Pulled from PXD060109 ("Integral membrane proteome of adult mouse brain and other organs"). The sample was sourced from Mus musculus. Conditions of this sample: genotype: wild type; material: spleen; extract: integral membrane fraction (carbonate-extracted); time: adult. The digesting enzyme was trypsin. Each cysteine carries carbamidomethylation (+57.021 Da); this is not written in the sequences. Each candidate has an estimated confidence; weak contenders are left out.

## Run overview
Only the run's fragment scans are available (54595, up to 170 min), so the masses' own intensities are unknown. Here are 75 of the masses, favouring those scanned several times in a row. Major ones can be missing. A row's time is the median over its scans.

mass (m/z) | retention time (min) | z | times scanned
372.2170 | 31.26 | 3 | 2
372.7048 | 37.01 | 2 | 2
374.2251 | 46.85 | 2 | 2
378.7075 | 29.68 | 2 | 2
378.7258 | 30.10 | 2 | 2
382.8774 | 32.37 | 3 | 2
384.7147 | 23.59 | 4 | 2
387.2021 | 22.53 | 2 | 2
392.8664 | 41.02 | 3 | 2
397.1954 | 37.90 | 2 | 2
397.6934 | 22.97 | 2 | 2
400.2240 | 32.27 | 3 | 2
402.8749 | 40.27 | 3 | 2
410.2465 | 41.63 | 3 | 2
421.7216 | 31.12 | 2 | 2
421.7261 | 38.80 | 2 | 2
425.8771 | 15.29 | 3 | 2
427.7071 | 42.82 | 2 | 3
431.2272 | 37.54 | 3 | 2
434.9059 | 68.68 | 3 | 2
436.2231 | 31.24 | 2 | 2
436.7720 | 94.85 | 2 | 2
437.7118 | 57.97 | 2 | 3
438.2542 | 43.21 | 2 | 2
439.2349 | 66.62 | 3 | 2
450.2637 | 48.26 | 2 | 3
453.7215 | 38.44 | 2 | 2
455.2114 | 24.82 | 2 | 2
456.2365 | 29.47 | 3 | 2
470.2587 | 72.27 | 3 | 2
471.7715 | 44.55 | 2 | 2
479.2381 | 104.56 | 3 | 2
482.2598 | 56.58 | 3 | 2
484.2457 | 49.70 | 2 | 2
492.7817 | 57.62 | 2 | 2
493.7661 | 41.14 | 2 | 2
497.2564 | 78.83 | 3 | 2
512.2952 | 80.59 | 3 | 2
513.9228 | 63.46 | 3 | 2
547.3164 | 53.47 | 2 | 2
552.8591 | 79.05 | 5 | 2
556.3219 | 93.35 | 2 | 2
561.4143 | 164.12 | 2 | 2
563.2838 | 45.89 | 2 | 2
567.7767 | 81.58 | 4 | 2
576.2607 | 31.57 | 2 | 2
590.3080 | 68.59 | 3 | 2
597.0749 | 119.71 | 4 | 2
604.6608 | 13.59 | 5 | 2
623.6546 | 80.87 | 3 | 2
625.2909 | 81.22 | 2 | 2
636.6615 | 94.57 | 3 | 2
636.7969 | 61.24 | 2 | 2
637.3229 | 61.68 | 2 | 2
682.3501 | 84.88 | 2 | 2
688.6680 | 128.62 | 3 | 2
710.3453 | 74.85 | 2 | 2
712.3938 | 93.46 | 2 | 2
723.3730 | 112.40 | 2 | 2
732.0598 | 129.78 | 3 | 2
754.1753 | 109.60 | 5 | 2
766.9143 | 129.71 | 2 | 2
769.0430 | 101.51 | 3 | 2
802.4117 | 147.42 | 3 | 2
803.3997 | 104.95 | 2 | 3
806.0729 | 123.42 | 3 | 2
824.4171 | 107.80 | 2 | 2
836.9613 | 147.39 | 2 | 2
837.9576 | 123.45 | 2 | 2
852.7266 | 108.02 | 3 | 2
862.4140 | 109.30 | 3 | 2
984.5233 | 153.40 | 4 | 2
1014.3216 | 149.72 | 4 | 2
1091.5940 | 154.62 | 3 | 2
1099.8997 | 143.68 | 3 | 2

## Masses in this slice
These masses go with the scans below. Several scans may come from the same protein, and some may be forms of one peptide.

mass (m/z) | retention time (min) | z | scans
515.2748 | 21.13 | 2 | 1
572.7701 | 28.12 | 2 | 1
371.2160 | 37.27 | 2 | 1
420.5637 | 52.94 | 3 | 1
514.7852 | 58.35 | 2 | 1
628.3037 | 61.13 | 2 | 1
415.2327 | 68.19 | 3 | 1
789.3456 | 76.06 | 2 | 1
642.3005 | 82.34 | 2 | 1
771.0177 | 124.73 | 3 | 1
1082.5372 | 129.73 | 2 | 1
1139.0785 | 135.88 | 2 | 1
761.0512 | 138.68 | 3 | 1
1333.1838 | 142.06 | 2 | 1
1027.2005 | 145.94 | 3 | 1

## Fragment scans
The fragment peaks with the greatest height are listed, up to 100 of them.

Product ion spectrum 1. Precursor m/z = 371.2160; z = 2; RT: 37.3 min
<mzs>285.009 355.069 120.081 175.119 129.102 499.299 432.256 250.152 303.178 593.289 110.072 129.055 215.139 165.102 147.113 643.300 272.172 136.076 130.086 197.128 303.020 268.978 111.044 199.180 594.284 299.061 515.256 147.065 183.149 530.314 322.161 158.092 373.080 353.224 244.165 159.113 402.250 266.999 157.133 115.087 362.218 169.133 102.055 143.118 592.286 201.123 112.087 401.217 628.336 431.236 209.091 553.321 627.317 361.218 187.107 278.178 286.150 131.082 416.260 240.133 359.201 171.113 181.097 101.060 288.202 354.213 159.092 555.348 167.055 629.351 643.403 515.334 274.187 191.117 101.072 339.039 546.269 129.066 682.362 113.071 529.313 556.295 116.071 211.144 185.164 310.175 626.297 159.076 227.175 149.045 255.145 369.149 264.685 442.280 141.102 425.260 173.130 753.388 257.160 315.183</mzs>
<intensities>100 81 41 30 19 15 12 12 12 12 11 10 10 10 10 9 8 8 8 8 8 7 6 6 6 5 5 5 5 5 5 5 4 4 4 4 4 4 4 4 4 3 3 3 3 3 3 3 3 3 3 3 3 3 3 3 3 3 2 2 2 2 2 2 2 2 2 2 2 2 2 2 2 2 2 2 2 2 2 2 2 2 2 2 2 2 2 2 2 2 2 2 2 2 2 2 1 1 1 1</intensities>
Fragment ions: 175.119 y1 | 272.172 y2 | 499.299 y5 | 250.152 y5²⁺ | 628.336 y6 | 158.092 y1-NH3 | 255.145 y2-NH3 | 215.139 a2 | 102.055 Imm-E | 112.087 Imm-R-NH3
ID: IEIGGPR
How sure: weak

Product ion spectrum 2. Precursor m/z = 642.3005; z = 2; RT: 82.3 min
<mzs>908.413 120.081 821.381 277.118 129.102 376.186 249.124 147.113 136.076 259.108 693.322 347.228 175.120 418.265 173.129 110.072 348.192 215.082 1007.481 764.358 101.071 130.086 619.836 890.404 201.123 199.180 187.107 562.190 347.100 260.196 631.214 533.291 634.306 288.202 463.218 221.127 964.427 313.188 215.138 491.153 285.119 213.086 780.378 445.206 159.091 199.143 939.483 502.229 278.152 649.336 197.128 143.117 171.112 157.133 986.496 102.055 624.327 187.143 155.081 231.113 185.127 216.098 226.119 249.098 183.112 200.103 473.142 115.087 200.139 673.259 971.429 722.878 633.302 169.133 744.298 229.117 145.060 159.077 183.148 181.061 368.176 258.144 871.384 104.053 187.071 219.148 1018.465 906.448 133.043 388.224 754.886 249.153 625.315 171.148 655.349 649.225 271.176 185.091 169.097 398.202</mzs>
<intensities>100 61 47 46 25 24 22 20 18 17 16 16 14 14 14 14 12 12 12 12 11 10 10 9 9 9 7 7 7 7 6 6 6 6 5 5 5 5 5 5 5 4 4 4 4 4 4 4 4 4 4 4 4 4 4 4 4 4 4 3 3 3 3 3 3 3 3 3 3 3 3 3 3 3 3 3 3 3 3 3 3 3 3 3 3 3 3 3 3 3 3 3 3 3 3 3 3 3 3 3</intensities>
Fragment ions: 147.113 y1 | 260.196 y2 | 347.228 y3 | 418.265 y4 | 533.291 y5 | 693.322 y6 | 764.358 y7 | 821.381 y8 | 908.413 y9 | 1007.481 y10 | 277.118 b2 | 376.186 b3 | 463.218 b4 | 129.102 y1-H2O | 130.086 y1-NH3 | 890.404 y9-H2O | 259.108 b2-H2O | 445.206 b4-H2O | 502.229 b5-H2O | 102.055 a1 | 249.124 a2 | 348.192 a3 | 145.060 int. SG | 159.077 int. AS | 169.097 int. VS-H2O | 173.129 int. SI-CO | 183.112 int. SI-H2O | 187.071 int. DA | 187.107 int. VS | 201.123 int. SI | 216.098 int. SGA | 347.100 int. ACD | 120.081 Imm-F | 133.043 Imm-C(cam)
ID: [Formyl]-TFVSGACDASIK
How sure: strong
From: Guanine nucleotide-binding protein G(I)/G(S)/G(T) subunit beta-2 (Gnb2, P62880)

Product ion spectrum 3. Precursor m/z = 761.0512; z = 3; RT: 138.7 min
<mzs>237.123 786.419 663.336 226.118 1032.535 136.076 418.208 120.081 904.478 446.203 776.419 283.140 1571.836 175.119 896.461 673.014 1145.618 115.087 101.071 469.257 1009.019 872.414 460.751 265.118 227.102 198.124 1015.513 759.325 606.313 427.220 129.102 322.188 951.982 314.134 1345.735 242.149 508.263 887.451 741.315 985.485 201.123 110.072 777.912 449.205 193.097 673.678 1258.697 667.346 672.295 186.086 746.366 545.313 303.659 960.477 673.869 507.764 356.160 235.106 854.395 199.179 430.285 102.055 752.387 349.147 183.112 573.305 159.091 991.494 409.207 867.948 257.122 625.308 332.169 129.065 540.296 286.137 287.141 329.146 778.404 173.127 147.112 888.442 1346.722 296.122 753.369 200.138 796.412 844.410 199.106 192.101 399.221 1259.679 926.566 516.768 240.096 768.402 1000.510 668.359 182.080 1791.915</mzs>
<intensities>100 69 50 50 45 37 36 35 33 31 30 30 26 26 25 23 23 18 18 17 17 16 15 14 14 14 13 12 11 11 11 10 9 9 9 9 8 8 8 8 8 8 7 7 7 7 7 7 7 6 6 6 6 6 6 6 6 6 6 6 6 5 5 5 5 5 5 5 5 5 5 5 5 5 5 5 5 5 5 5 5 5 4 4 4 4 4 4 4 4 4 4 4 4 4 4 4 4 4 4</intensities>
Fragment ions: 175.119 y1 | 322.188 y2 | 469.257 y3 | 606.313 y4 | 303.659 y4²⁺ | 663.336 y5 | 332.169 y5²⁺ | 776.419 y6 | 904.478 y7 | 1032.535 y8 | 516.768 y8²⁺ | 1145.618 y9 | 1258.697 y10 | 1345.735 y11 | 1571.836 y13 | 786.419 y13²⁺ | 867.948 y14²⁺ | 1791.915 y15 | 896.461 y15²⁺ | 1009.019 y17²⁺ | 673.014 y17³⁺ | 265.118 b2 | 887.451 y7-NH3 | 1015.513 y8-NH3 | 508.263 y8-NH3²⁺ | 777.912 y13-NH3²⁺ | 951.982 y16-NH3²⁺ | 1000.510 y17-NH3²⁺ | 237.123 a2 | 173.127 int. SL-CO | 183.112 int. SL-H2O | 186.086 int. QG | 198.124 int. PQ-CO | 199.106 int. PE-CO | 201.123 int. SL | 226.118 int. PQ | 227.102 int. PE | 242.149 int. IQ | 257.122 int. QQ | 283.140 int. PQG | 296.122 int. PES-H2O | 314.134 int. PES | 349.147 int. QGY | 427.220 int. PESL | 446.203 int. YPQG | 668.359 int. PESLIQ | 672.295 int. PQGYPE | 101.071 Imm-Q | 102.055 Imm-E | 110.072 Imm-H | 120.081 Imm-F | 136.076 Imm-Y
ID: TYPQGYPESLIQQLGHFFR
How sure: very strong
From: Mesothelin (Msln, Q61468)

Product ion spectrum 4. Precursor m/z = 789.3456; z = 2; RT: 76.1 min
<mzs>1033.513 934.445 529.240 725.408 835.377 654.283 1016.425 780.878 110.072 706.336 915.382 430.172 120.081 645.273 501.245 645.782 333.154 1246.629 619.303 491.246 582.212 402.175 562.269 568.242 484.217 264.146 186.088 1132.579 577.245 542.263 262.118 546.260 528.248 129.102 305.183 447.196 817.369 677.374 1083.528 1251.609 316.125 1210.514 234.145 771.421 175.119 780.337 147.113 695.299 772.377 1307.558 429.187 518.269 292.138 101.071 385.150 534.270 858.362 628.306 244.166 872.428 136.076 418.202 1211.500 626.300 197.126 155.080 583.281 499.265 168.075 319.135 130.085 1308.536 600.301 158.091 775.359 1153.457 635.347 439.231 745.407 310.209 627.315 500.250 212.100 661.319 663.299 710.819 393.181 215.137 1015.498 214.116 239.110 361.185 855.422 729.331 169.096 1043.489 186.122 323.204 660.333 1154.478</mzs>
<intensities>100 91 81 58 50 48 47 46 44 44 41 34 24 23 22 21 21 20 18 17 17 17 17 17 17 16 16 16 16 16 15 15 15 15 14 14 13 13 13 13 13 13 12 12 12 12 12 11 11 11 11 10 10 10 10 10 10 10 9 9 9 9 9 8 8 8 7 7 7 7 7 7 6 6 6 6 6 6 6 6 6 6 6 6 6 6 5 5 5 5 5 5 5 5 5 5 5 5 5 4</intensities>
Fragment ions: 175.119 y1 | 582.212 y4 | 695.299 y5 | 858.362 y6 | 915.382 y7 | 1016.425 y8 | 577.245 y9²⁺ | 1210.514 y10 | 1307.558 y11 | 654.283 y11²⁺ | 710.819 y12²⁺ | 562.269 b5 | 663.299 b6 | 1083.528 b10 | 542.263 b10²⁺ | 158.091 y1-NH3 | 568.242 y9-H2O²⁺ | 645.273 y11-H2O²⁺ | 645.782 y11-NH3²⁺ | 534.270 a5 | 780.337 precursor-H2O²⁺ | 292.138 int. PGH | 110.072 Imm-H | 136.076 Imm-Y
ID: [Formyl]-ELPGHTGYLSCCR
How sure: strong
From: Guanine nucleotide-binding protein G(I)/G(S)/G(T) subunit beta-2 (Gnb2, P62880) (or a close relative)

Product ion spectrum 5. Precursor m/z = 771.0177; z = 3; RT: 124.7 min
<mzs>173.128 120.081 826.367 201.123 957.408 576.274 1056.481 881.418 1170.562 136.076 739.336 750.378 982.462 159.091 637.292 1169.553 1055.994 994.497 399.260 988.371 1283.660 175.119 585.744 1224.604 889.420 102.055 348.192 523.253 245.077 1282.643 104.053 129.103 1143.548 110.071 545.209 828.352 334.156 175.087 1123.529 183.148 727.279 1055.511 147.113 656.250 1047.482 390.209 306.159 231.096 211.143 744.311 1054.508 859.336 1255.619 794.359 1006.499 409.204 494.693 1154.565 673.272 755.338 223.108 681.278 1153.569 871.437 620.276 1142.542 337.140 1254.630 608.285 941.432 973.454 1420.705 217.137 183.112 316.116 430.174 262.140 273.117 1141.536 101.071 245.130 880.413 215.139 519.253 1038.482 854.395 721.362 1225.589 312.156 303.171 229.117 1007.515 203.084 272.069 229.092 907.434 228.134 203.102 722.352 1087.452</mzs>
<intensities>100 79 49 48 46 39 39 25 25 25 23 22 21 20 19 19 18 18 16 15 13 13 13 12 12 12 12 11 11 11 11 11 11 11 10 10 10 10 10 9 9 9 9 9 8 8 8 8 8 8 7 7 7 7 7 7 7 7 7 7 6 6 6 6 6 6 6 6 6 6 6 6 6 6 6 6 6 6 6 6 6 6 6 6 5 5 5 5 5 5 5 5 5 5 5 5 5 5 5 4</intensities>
Fragment ions: 147.113 y1 | 262.140 y2 | 409.204 y3 | 523.253 y4 | 637.292 y5 | 750.378 y6 | 881.418 y7 | 994.497 y8 | 1123.529 y9 | 1224.604 y10 | 545.209 b4 | 673.272 b5 | 744.311 b6 | 859.336 b7 | 988.371 b8 | 1087.452 b9 | 129.103 y1-H2O | 620.276 y5-NH3 | 272.069 b2-NH3 | 656.250 b5-NH3 | 727.279 b6-NH3 | 101.071 a1 | 316.116 int. ADE | 102.055 Imm-E | 104.053 Imm-M | 120.081 Imm-F
ID: QCQQQADEVTEIMLNNFDK
How sure: very strong
From: Vesicle-associated membrane protein 5 (Vamp5, Q9Z2P8)
Probable second peptide in the scan: SLFWENNHLLVMSYGENTR (3+), giving 175.119 y1 | 201.123 b2 | 348.192 b3 | 390.209 y3 | 519.253 y4 | 576.274 y5 | 739.336 y6 | 826.367 y7 | 957.408 y8 | 1056.481 y9 | 1141.536 b9 | 1254.630 b10 | 1282.643 y11

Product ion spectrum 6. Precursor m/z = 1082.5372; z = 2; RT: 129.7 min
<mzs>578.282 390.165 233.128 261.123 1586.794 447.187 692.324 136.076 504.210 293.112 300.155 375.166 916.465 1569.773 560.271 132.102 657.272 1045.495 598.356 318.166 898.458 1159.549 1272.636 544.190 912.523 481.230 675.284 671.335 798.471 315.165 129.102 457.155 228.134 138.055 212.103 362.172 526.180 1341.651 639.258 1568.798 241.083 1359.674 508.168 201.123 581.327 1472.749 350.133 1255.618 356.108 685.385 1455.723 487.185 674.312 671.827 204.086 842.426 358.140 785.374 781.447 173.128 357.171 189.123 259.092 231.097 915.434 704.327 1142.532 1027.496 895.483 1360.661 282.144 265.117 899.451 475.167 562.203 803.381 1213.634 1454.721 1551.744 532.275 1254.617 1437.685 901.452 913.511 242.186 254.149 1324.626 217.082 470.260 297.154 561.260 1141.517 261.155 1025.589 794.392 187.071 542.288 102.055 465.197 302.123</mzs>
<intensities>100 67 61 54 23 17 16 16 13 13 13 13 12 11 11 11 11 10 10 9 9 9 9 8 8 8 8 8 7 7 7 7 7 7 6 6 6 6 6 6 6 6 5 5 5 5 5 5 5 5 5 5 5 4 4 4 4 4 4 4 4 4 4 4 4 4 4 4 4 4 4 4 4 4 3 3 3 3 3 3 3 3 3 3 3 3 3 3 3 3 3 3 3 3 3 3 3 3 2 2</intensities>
Fragment ions: 132.102 y1 | 189.123 y2 | 318.166 y3 | 481.230 y4 | 578.282 y5 | 692.324 y6 | 259.092 b2 | 475.167 b4 | 562.203 b5 | 675.284 b6 | 803.381 b7 | 916.465 b8 | 1045.495 b9 | 1159.549 b10 | 1272.636 b11 | 1359.674 b12 | 1472.749 b13 | 1586.794 b14 | 842.426 b15²⁺ | 300.155 y3-H2O | 560.271 y5-H2O | 674.312 y6-H2O | 241.083 b2-H2O | 356.108 b3-H2O | 457.155 b4-H2O | 544.190 b5-H2O | 657.272 b6-H2O | 785.374 b7-H2O | 898.458 b8-H2O | 1027.496 b9-H2O | 1142.532 b10-NH3 | 1254.617 b11-H2O | 1255.618 b11-NH3 | 1341.651 b12-H2O | 671.335 b12-H2O²⁺ | 671.827 b12-NH3²⁺ | 1454.721 b13-H2O | 1455.723 b13-NH3 | 1568.798 b14-H2O | 1569.773 b14-NH3 | 915.434 b16-NH3²⁺ | 102.055 a1 | 231.097 a2 | 173.128 int. SL-CO | 187.071 int. EG | 201.123 int. SL | 212.103 int. NP | 217.082 int. DT | 228.134 int. NL | 233.128 int. PY-CO | 242.186 int. LK | 261.123 int. PY | 265.117 int. YE-CO | 293.112 int. YE | 297.154 int. NLS-H2O | 315.165 int. NLS | 350.133 int. YEG | 375.166 int. NPY | 390.165 int. PYE | 447.187 int. PYEG | 470.260 int. LENL | 504.210 int. NPYE | 136.076 Imm-Y
ID: EEDTSLKLENLSLNPYEGL
How sure: very strong
From: Amino acid transporter heavy chain SLC3A2 (Slc3a2, P10852)

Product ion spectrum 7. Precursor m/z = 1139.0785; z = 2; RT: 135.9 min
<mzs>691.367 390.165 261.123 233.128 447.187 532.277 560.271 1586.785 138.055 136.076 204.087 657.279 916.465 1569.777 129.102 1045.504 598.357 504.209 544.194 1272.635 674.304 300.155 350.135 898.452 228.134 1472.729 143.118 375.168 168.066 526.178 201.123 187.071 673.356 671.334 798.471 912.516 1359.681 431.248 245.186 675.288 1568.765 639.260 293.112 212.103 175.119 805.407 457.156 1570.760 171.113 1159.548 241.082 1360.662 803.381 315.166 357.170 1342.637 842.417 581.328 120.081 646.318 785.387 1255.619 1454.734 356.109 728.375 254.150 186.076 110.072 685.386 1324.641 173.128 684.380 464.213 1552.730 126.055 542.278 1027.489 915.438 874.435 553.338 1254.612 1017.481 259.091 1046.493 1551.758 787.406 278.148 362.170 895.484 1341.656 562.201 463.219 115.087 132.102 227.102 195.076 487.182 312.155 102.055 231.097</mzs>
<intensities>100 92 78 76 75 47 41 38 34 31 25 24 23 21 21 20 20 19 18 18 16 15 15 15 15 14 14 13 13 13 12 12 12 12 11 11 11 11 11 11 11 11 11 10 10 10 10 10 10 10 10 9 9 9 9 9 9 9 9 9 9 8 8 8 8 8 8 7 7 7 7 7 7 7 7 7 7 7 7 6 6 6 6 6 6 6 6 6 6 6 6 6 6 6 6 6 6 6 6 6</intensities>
Compared with scan 6, this peptide measures about 113.08 Da heavier. Shared peaks include scan 6's b9, b10, b11, b12, b13, b14, b15²⁺ and y1. Shifted by that mass: scan 6's y3 to 431.248 (y4 here), y5 to 691.367 (y6 here), y6 to 805.407 (y7 here).
Fragment ions: 132.102 y1 | 245.186 y2 | 431.248 y4 | 691.367 y6 | 805.407 y7 | 259.091 b2 | 562.201 b5 | 675.288 b6 | 803.381 b7 | 916.465 b8 | 1045.504 b9 | 1159.548 b10 | 1272.635 b11 | 1359.681 b12 | 1472.729 b13 | 1586.785 b14 | 842.417 b15²⁺ | 673.356 y6-H2O | 787.406 y7-H2O | 241.082 b2-H2O | 356.109 b3-H2O | 457.156 b4-H2O | 544.194 b5-H2O | 657.279 b6-H2O | 898.452 b8-H2O | 1027.489 b9-H2O | 1254.612 b11-H2O | 1255.619 b11-NH3 | 1341.656 b12-H2O | 1342.637 b12-NH3 | 671.334 b12-H2O²⁺ | 1454.734 b13-H2O | 728.375 b13-NH3²⁺ | 1568.765 b14-H2O | 1569.777 b14-NH3 | 785.387 b14-NH3²⁺ | 915.438 b16-NH3²⁺ | 102.055 a1 | 231.097 a2 | 300.155 int. EGL | 315.166 int. NLS | 350.135 int. YEG | 375.168 int. NPY | 390.165 int. PYE | 447.187 int. PYEG | 463.219 int. YEGL | 504.209 int. NPYE | 560.271 int. PYEGL | 136.076 Imm-Y
ID: EEDTSLKLENLSLNPYEGLL
How sure: very strong
From: Amino acid transporter heavy chain SLC3A2 (Slc3a2, P10852)

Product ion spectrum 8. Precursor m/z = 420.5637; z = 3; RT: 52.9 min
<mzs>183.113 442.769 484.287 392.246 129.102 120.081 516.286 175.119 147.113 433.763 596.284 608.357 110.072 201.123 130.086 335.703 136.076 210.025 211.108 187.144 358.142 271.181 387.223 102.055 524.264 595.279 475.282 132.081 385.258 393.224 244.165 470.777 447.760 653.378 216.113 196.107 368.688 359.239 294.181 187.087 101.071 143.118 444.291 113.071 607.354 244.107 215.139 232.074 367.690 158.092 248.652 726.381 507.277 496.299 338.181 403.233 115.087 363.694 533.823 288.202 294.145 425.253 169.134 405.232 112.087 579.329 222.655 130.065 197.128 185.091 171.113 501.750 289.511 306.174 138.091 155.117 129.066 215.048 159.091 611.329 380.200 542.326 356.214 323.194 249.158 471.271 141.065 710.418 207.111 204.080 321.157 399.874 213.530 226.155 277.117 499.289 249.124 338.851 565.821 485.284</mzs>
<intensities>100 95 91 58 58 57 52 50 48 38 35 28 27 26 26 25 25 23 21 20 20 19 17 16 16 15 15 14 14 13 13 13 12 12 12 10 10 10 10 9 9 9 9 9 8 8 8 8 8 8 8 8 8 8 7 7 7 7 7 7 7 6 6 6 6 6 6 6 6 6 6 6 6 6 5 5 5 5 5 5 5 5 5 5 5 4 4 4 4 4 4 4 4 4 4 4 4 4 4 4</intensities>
Fragment ions: 175.119 y1 | 288.202 y2 | 385.258 y3 | 271.181 y4²⁺ | 335.703 y5²⁺ | 392.246 y6²⁺ | 442.769 y7²⁺ | 516.286 y8²⁺ | 565.821 y9²⁺ | 158.092 y1-NH3 | 653.378 y5-NH3 | 433.763 y7-H2O²⁺ | 484.287 y8-CH4SO²⁺ | 507.277 y8-H2O²⁺ | 533.823 y9-CH4SO²⁺ | 211.108 b2-H2O | 358.142 b3-H2O | 102.055 a1 | 201.123 a2 | 112.087 Imm-R-NH3
ID: EVM[Oxidation]TLERPLR
How sure: very strong
From: Phospholipid scramblase 1 (Plscr1, Q9JJ00)

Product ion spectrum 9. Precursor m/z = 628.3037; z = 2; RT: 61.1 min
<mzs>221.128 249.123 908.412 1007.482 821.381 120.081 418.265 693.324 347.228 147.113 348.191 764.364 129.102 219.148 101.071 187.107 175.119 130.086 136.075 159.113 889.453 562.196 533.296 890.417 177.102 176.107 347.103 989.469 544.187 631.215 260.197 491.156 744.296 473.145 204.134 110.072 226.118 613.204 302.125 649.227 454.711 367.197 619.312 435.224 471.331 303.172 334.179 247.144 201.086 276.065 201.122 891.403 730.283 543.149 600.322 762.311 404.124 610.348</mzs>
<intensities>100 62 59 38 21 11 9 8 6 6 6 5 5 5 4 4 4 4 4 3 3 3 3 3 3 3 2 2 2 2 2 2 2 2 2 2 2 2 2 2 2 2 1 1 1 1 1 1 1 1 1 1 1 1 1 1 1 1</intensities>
Compared with scan 2, this peptide measures about 27.99 Da lighter. Recurring here: scan 2's y3, y4, y5, y6, y7, y8, y9 and y10. Shifted by that mass: that scan's b2 to 249.123, b3 to 348.191, b4 to 435.224.
Fragment ions: 147.113 y1 | 260.197 y2 | 347.228 y3 | 418.265 y4 | 533.296 y5 | 693.324 y6 | 764.364 y7 | 821.381 y8 | 908.412 y9 | 454.711 y9²⁺ | 1007.482 y10 | 249.123 b2 | 348.191 b3 | 435.224 b4 | 129.102 y1-H2O | 130.086 y1-NH3 | 989.469 y10-H2O | 221.128 a2 | 159.113 int. VS-CO | 187.107 int. VS | 201.122 int. SI | 219.148 int. FV-CO | 247.144 int. FV | 276.065 int. CD | 347.103 int. ACD | 404.124 int. GACD | 120.081 Imm-F
ID: TFVSGACDASIK
How sure: very strong
From: Guanine nucleotide-binding protein G(I)/G(S)/G(T) subunit beta-2 (Gnb2, P62880)

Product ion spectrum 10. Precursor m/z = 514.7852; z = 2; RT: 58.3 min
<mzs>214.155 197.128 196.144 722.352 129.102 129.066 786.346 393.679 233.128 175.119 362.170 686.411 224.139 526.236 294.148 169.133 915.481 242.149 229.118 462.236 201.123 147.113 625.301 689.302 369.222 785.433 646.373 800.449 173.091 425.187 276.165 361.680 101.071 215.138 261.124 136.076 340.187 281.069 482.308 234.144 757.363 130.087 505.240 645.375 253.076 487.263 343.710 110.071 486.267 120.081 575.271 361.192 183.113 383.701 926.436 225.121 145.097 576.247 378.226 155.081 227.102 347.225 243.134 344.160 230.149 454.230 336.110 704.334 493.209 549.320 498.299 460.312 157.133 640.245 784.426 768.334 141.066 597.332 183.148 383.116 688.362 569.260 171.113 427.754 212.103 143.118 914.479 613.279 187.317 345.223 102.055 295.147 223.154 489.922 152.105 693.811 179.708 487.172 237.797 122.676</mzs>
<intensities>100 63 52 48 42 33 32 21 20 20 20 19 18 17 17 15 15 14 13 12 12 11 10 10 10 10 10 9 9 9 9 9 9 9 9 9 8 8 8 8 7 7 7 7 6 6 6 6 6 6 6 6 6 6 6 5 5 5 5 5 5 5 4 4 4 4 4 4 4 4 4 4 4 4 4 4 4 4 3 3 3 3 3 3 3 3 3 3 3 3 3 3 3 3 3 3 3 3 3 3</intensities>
Fragment ions: 147.113 y1 | 234.144 y2 | 347.225 y3 | 460.312 y4 | 686.411 y6 | 343.710 y6²⁺ | 800.449 y7 | 915.481 y8 | 229.118 b2 | 569.260 b5 | 129.102 y1-H2O | 130.087 y1-NH3 | 201.123 a2 | 102.055 Imm-E
ID: IDNPELISK
How sure: strong
From: Endoplasmic reticulum membrane adapter protein XK (Xk, Q9QXY7)
Probable second peptide in the scan: QIPYTMM[Oxidation]K (2+), giving 242.149 b2 | 294.148 y2 | 425.187 y3 | 526.236 y4 | 689.302 y5 | 786.346 y6

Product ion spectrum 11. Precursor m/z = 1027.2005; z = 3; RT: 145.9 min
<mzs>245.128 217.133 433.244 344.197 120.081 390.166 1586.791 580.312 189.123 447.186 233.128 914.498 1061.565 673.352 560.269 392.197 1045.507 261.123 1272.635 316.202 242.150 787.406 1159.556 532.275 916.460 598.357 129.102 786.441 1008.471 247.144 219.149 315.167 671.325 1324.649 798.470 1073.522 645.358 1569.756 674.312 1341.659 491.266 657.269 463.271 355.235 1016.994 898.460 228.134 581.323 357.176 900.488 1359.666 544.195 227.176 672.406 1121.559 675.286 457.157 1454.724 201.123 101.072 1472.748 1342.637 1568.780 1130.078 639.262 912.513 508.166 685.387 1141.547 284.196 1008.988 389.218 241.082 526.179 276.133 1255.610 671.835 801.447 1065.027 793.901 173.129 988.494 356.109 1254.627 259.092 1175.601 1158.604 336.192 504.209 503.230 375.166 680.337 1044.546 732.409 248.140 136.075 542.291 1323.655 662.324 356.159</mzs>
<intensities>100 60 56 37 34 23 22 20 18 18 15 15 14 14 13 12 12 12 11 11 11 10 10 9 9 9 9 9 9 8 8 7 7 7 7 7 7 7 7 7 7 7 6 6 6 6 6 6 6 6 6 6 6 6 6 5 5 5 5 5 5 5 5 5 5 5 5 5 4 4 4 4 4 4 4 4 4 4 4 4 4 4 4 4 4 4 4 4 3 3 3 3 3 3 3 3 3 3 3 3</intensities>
Compared with scan 7, the neutral mass is about 802.44 Da heavier. Shared peaks include scan 7's b6, b8, b9, b10, b11, b12, b13 and b14.
Fragment ions: 189.123 y2 | 336.192 y3 | 433.244 y4 | 580.312 y5 | 259.092 b2 | 675.286 b6 | 916.460 b8 | 1045.507 b9 | 1159.556 b10 | 1272.635 b11 | 1359.666 b12 | 680.337 b12²⁺ | 1472.748 b13 | 1586.791 b14 | 793.901 b14²⁺ | 988.494 b17²⁺ | 1016.994 b18²⁺ | 1073.522 b19²⁺ | 1130.078 b20²⁺ | 241.082 b2-H2O | 356.109 b3-H2O | 457.157 b4-H2O | 544.195 b5-H2O | 657.269 b6-H2O | 898.460 b8-H2O | 1141.547 b10-H2O | 1254.627 b11-H2O | 1255.610 b11-NH3 | 1341.659 b12-H2O | 1342.637 b12-NH3 | 671.325 b12-H2O²⁺ | 1454.724 b13-H2O | 1568.780 b14-H2O | 1569.756 b14-NH3 | 1008.471 b18-NH3²⁺ | 1065.027 b19-NH3²⁺ | 1121.559 b20-NH3²⁺ | 284.196 int. GLL | 315.167 int. NLS | 344.197 int. PFV | 355.235 int. LLQ | 357.176 int. LEN | 375.166 int. NPY | 389.218 int. LQF | 390.166 int. PYE | 392.197 int. FPF | 447.186 int. PYEG | 491.266 int. FPFV | 504.209 int. NPYE | 560.269 int. PYEGL | 673.352 int. PYEGLL | 101.072 Imm-Q | 120.081 Imm-F | 136.075 Imm-Y
ID: EEDTSLKLENLSLNPYEGLLLQFPFVA
How sure: very strong
From: Amino acid transporter heavy chain SLC3A2 (Slc3a2, P10852)

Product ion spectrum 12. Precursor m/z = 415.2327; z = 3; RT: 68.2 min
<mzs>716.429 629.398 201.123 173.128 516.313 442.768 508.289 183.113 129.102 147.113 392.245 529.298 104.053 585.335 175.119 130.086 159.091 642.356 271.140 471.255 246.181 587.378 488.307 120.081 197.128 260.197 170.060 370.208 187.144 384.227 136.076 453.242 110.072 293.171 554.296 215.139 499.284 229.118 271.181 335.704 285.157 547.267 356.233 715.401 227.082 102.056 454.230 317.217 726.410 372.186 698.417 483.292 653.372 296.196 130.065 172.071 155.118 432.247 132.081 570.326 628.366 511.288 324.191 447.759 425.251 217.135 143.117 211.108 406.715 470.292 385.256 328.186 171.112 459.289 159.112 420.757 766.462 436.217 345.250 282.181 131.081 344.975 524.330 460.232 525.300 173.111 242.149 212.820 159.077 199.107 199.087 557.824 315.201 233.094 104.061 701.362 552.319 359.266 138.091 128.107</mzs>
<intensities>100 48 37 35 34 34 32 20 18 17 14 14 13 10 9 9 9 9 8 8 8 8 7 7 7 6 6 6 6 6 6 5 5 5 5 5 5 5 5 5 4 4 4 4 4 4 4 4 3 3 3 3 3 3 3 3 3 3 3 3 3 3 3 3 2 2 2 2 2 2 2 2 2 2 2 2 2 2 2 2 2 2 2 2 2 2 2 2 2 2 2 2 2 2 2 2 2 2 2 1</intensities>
Compared with scan 8, the neutral mass is about 15.99 Da lighter. Shared peaks include that scan's y1, y3, y4²⁺, y5²⁺, y6²⁺ and y7²⁺. Shifted by that mass, divided by the ion's charge: scan 8's y8²⁺ to 508.289, y9²⁺ to 557.824.
Fragment ions: 175.119 y1 | 385.256 y3 | 271.181 y4²⁺ | 335.704 y5²⁺ | 392.245 y6²⁺ | 442.768 y7²⁺ | 508.289 y8²⁺ | 557.824 y9²⁺ | 229.118 b2 | 524.330 y4-NH3 | 653.372 y5-NH3 | 766.462 y6-NH3 | 499.284 y8-H2O²⁺ | 211.108 b2-H2O | 102.056 a1 | 201.123 a2 | 104.053 Imm-M
ID: EVMTLERPLR
How sure: very strong
From: Phospholipid scramblase 1 (Plscr1, Q9JJ00)

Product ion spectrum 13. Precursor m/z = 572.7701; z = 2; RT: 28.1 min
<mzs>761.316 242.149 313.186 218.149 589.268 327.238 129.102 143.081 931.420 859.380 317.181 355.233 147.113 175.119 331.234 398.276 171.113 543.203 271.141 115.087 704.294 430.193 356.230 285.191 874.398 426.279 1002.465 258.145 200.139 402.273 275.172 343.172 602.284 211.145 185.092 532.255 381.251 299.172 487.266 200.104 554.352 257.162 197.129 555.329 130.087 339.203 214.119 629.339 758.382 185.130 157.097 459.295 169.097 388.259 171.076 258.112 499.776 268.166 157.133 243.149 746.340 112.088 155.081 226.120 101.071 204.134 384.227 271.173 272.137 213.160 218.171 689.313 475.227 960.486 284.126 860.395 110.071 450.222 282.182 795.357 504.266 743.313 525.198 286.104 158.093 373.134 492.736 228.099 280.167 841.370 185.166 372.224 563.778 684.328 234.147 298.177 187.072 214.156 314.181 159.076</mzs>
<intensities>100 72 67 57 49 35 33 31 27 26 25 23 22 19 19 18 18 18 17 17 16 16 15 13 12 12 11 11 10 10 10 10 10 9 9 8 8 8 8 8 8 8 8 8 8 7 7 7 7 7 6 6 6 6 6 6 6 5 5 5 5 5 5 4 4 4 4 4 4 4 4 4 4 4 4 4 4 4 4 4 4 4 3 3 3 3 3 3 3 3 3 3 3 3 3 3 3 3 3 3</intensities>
Fragment ions: 175.119 y1 | 475.227 y5 | 532.255 y6 | 589.268 y7 | 704.294 y8 | 761.316 y9 | 874.398 y10 | 931.420 y11 | 1002.465 y12 | 143.081 b2 | 214.119 b3 | 271.141 b4 | 384.227 b5 | 841.370 b12 | 158.093 y1-NH3 | 343.172 y3-H2O | 743.313 y9-H2O | 492.736 y12-H2O²⁺ | 115.087 a2 | 356.230 a5 | 200.104 int. AAG | 242.149 int. AGL | 299.172 int. AGLG | 313.186 int. AAGL | 112.088 Imm-R-NH3
ID: AAAGLGDGGGGGER
How sure: very strong
From: RUN and FYVE domain-containing protein 1 (Rufy1, Q8BIJ7)

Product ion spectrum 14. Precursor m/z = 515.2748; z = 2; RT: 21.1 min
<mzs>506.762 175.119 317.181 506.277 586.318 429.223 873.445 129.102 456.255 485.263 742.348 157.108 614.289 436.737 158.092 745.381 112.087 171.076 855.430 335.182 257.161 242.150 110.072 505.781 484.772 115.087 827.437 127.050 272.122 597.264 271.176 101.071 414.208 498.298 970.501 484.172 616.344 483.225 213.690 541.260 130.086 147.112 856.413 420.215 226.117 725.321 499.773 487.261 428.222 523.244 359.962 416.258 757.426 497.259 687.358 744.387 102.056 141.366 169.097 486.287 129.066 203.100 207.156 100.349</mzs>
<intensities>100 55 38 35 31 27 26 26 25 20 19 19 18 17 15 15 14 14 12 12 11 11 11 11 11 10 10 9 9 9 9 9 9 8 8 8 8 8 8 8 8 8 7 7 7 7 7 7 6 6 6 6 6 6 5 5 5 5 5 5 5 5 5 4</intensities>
Fragment ions: 175.119 y1 | 416.258 y3 | 616.344 y5 | 745.381 y6 | 873.445 y7 | 414.208 b3 | 614.289 b5 | 742.348 b6 | 855.430 b7 | 428.222 b7²⁺ | 157.108 y1-H2O | 158.092 y1-NH3 | 271.176 y2-NH3 | 856.413 y7-NH3 | 597.264 b5-NH3 | 725.321 b6-NH3 | 827.437 a7 | 506.277 precursor-H2O²⁺ | 506.762 precursor-NH3²⁺ | 242.150 int. QL | 101.071 Imm-Q | 102.056 Imm-E | 112.087 Imm-R-NH3
ID: RQEAEQLR
How sure: very strong
From: Guanine nucleotide-binding protein G(I)/G(S)/G(T) subunit beta-2 (Gnb2, P62880) (or a close relative)

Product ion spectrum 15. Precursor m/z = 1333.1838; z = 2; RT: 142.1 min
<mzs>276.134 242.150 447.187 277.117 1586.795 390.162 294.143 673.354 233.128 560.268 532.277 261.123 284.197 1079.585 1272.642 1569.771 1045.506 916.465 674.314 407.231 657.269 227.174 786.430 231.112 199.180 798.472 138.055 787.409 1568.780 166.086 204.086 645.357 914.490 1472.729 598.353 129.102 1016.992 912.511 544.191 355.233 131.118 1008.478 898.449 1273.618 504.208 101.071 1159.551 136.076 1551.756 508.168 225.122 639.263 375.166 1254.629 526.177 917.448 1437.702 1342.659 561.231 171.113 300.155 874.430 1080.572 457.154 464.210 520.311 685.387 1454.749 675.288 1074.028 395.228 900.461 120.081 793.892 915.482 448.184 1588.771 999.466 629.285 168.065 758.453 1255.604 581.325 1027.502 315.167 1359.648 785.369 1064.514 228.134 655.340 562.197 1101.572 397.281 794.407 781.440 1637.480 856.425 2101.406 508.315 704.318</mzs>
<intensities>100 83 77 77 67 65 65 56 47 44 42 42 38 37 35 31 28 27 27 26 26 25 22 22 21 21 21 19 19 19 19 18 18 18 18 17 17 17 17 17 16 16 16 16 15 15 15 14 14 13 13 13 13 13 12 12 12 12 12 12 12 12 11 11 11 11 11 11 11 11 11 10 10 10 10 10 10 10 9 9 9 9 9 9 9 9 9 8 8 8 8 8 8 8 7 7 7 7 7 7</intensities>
Relative to scan 7, this peptide measures about 388.21 Da heavier. The peaks in common include that scan's b5, b6, b8, b9, b10, b11, b13 and b14. Moved by the same mass: scan 7's y1 to 520.311 (y4 here), y6 to 1079.585 (y9 here).
Fragment ions: 166.086 y1 | 294.143 y2 | 407.231 y3 | 520.311 y4 | 1079.585 y9 | 562.197 b5 | 675.288 b6 | 916.465 b8 | 1045.506 b9 | 1159.551 b10 | 1272.642 b11 | 1359.648 b12 | 1472.729 b13 | 1586.795 b14 | 793.892 b14²⁺ | 1016.992 b18²⁺ | 276.134 y2-H2O | 277.117 y2-NH3 | 457.154 b4-H2O | 544.191 b5-H2O | 657.269 b6-H2O | 785.369 b7-H2O | 898.449 b8-H2O | 1027.502 b9-H2O | 1254.629 b11-H2O | 1255.604 b11-NH3 | 1342.659 b12-NH3 | 1454.749 b13-H2O | 1568.780 b14-H2O | 1569.771 b14-NH3 | 1008.478 b18-NH3²⁺ | 1064.514 b19-H2O²⁺ | 284.197 int. GLL | 300.155 int. EGL | 315.167 int. NLS | 355.233 int. LLQ | 375.166 int. NPY | 397.281 int. GLLL | 447.187 int. PYEG | 504.208 int. NPYE | 560.268 int. PYEGL | 673.354 int. PYEGLL | 101.071 Imm-Q | 120.081 Imm-F | 136.076 Imm-Y
ID: EEDTSLKLENLSLNPYEGLLLQF
How sure: very strong
From: Amino acid transporter heavy chain SLC3A2 (Slc3a2, P10852)

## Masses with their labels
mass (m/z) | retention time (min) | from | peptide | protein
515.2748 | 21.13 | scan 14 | RQEAEQLR | Gnb2 (or a close relative)
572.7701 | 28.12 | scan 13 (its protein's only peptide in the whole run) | AAAGLGDGGGGGER | Rufy1 (rests on one peptide)
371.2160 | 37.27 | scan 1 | IEIGGPR (uncertain) | -
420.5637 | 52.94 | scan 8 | EVM[Oxidation]TLERPLR | Plscr1
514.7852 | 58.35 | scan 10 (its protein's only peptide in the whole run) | IDNPELISK | Xk (rests on one peptide)
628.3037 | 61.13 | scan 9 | TFVSGACDASIK | Gnb2
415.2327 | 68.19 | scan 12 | EVMTLERPLR | Plscr1
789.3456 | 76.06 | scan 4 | [Formyl]-ELPGHTGYLSCCR | Gnb2 (or a close relative)
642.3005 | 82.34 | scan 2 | [Formyl]-TFVSGACDASIK | Gnb2
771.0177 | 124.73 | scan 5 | QCQQQADEVTEIMLNNFDK | Vamp5
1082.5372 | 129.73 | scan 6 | EEDTSLKLENLSLNPYEGL | Slc3a2
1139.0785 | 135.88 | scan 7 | EEDTSLKLENLSLNPYEGLL | Slc3a2
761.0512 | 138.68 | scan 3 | TYPQGYPESLIQQLGHFFR | Msln
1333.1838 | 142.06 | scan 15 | EEDTSLKLENLSLNPYEGLLLQF | Slc3a2
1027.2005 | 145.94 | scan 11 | EEDTSLKLENLSLNPYEGLLLQFPFVA | Slc3a2

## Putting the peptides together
- Scans 2, 4, 9 and 14: 3 peptides of Guanine nucleotide-binding protein G(I)/G(S)/G(T) subunit beta-2 (Gnb2, P62880). These scans cover residues 8-15, 138-150 and 198-209 of its 340 residues. 2 of the peptides could also come from a close relative.
- Scans 6, 7, 11 and 15: 4 peptides of Amino acid transporter heavy chain SLC3A2 (Slc3a2, P10852). These scans cover residues 500-526 of its 526 residues.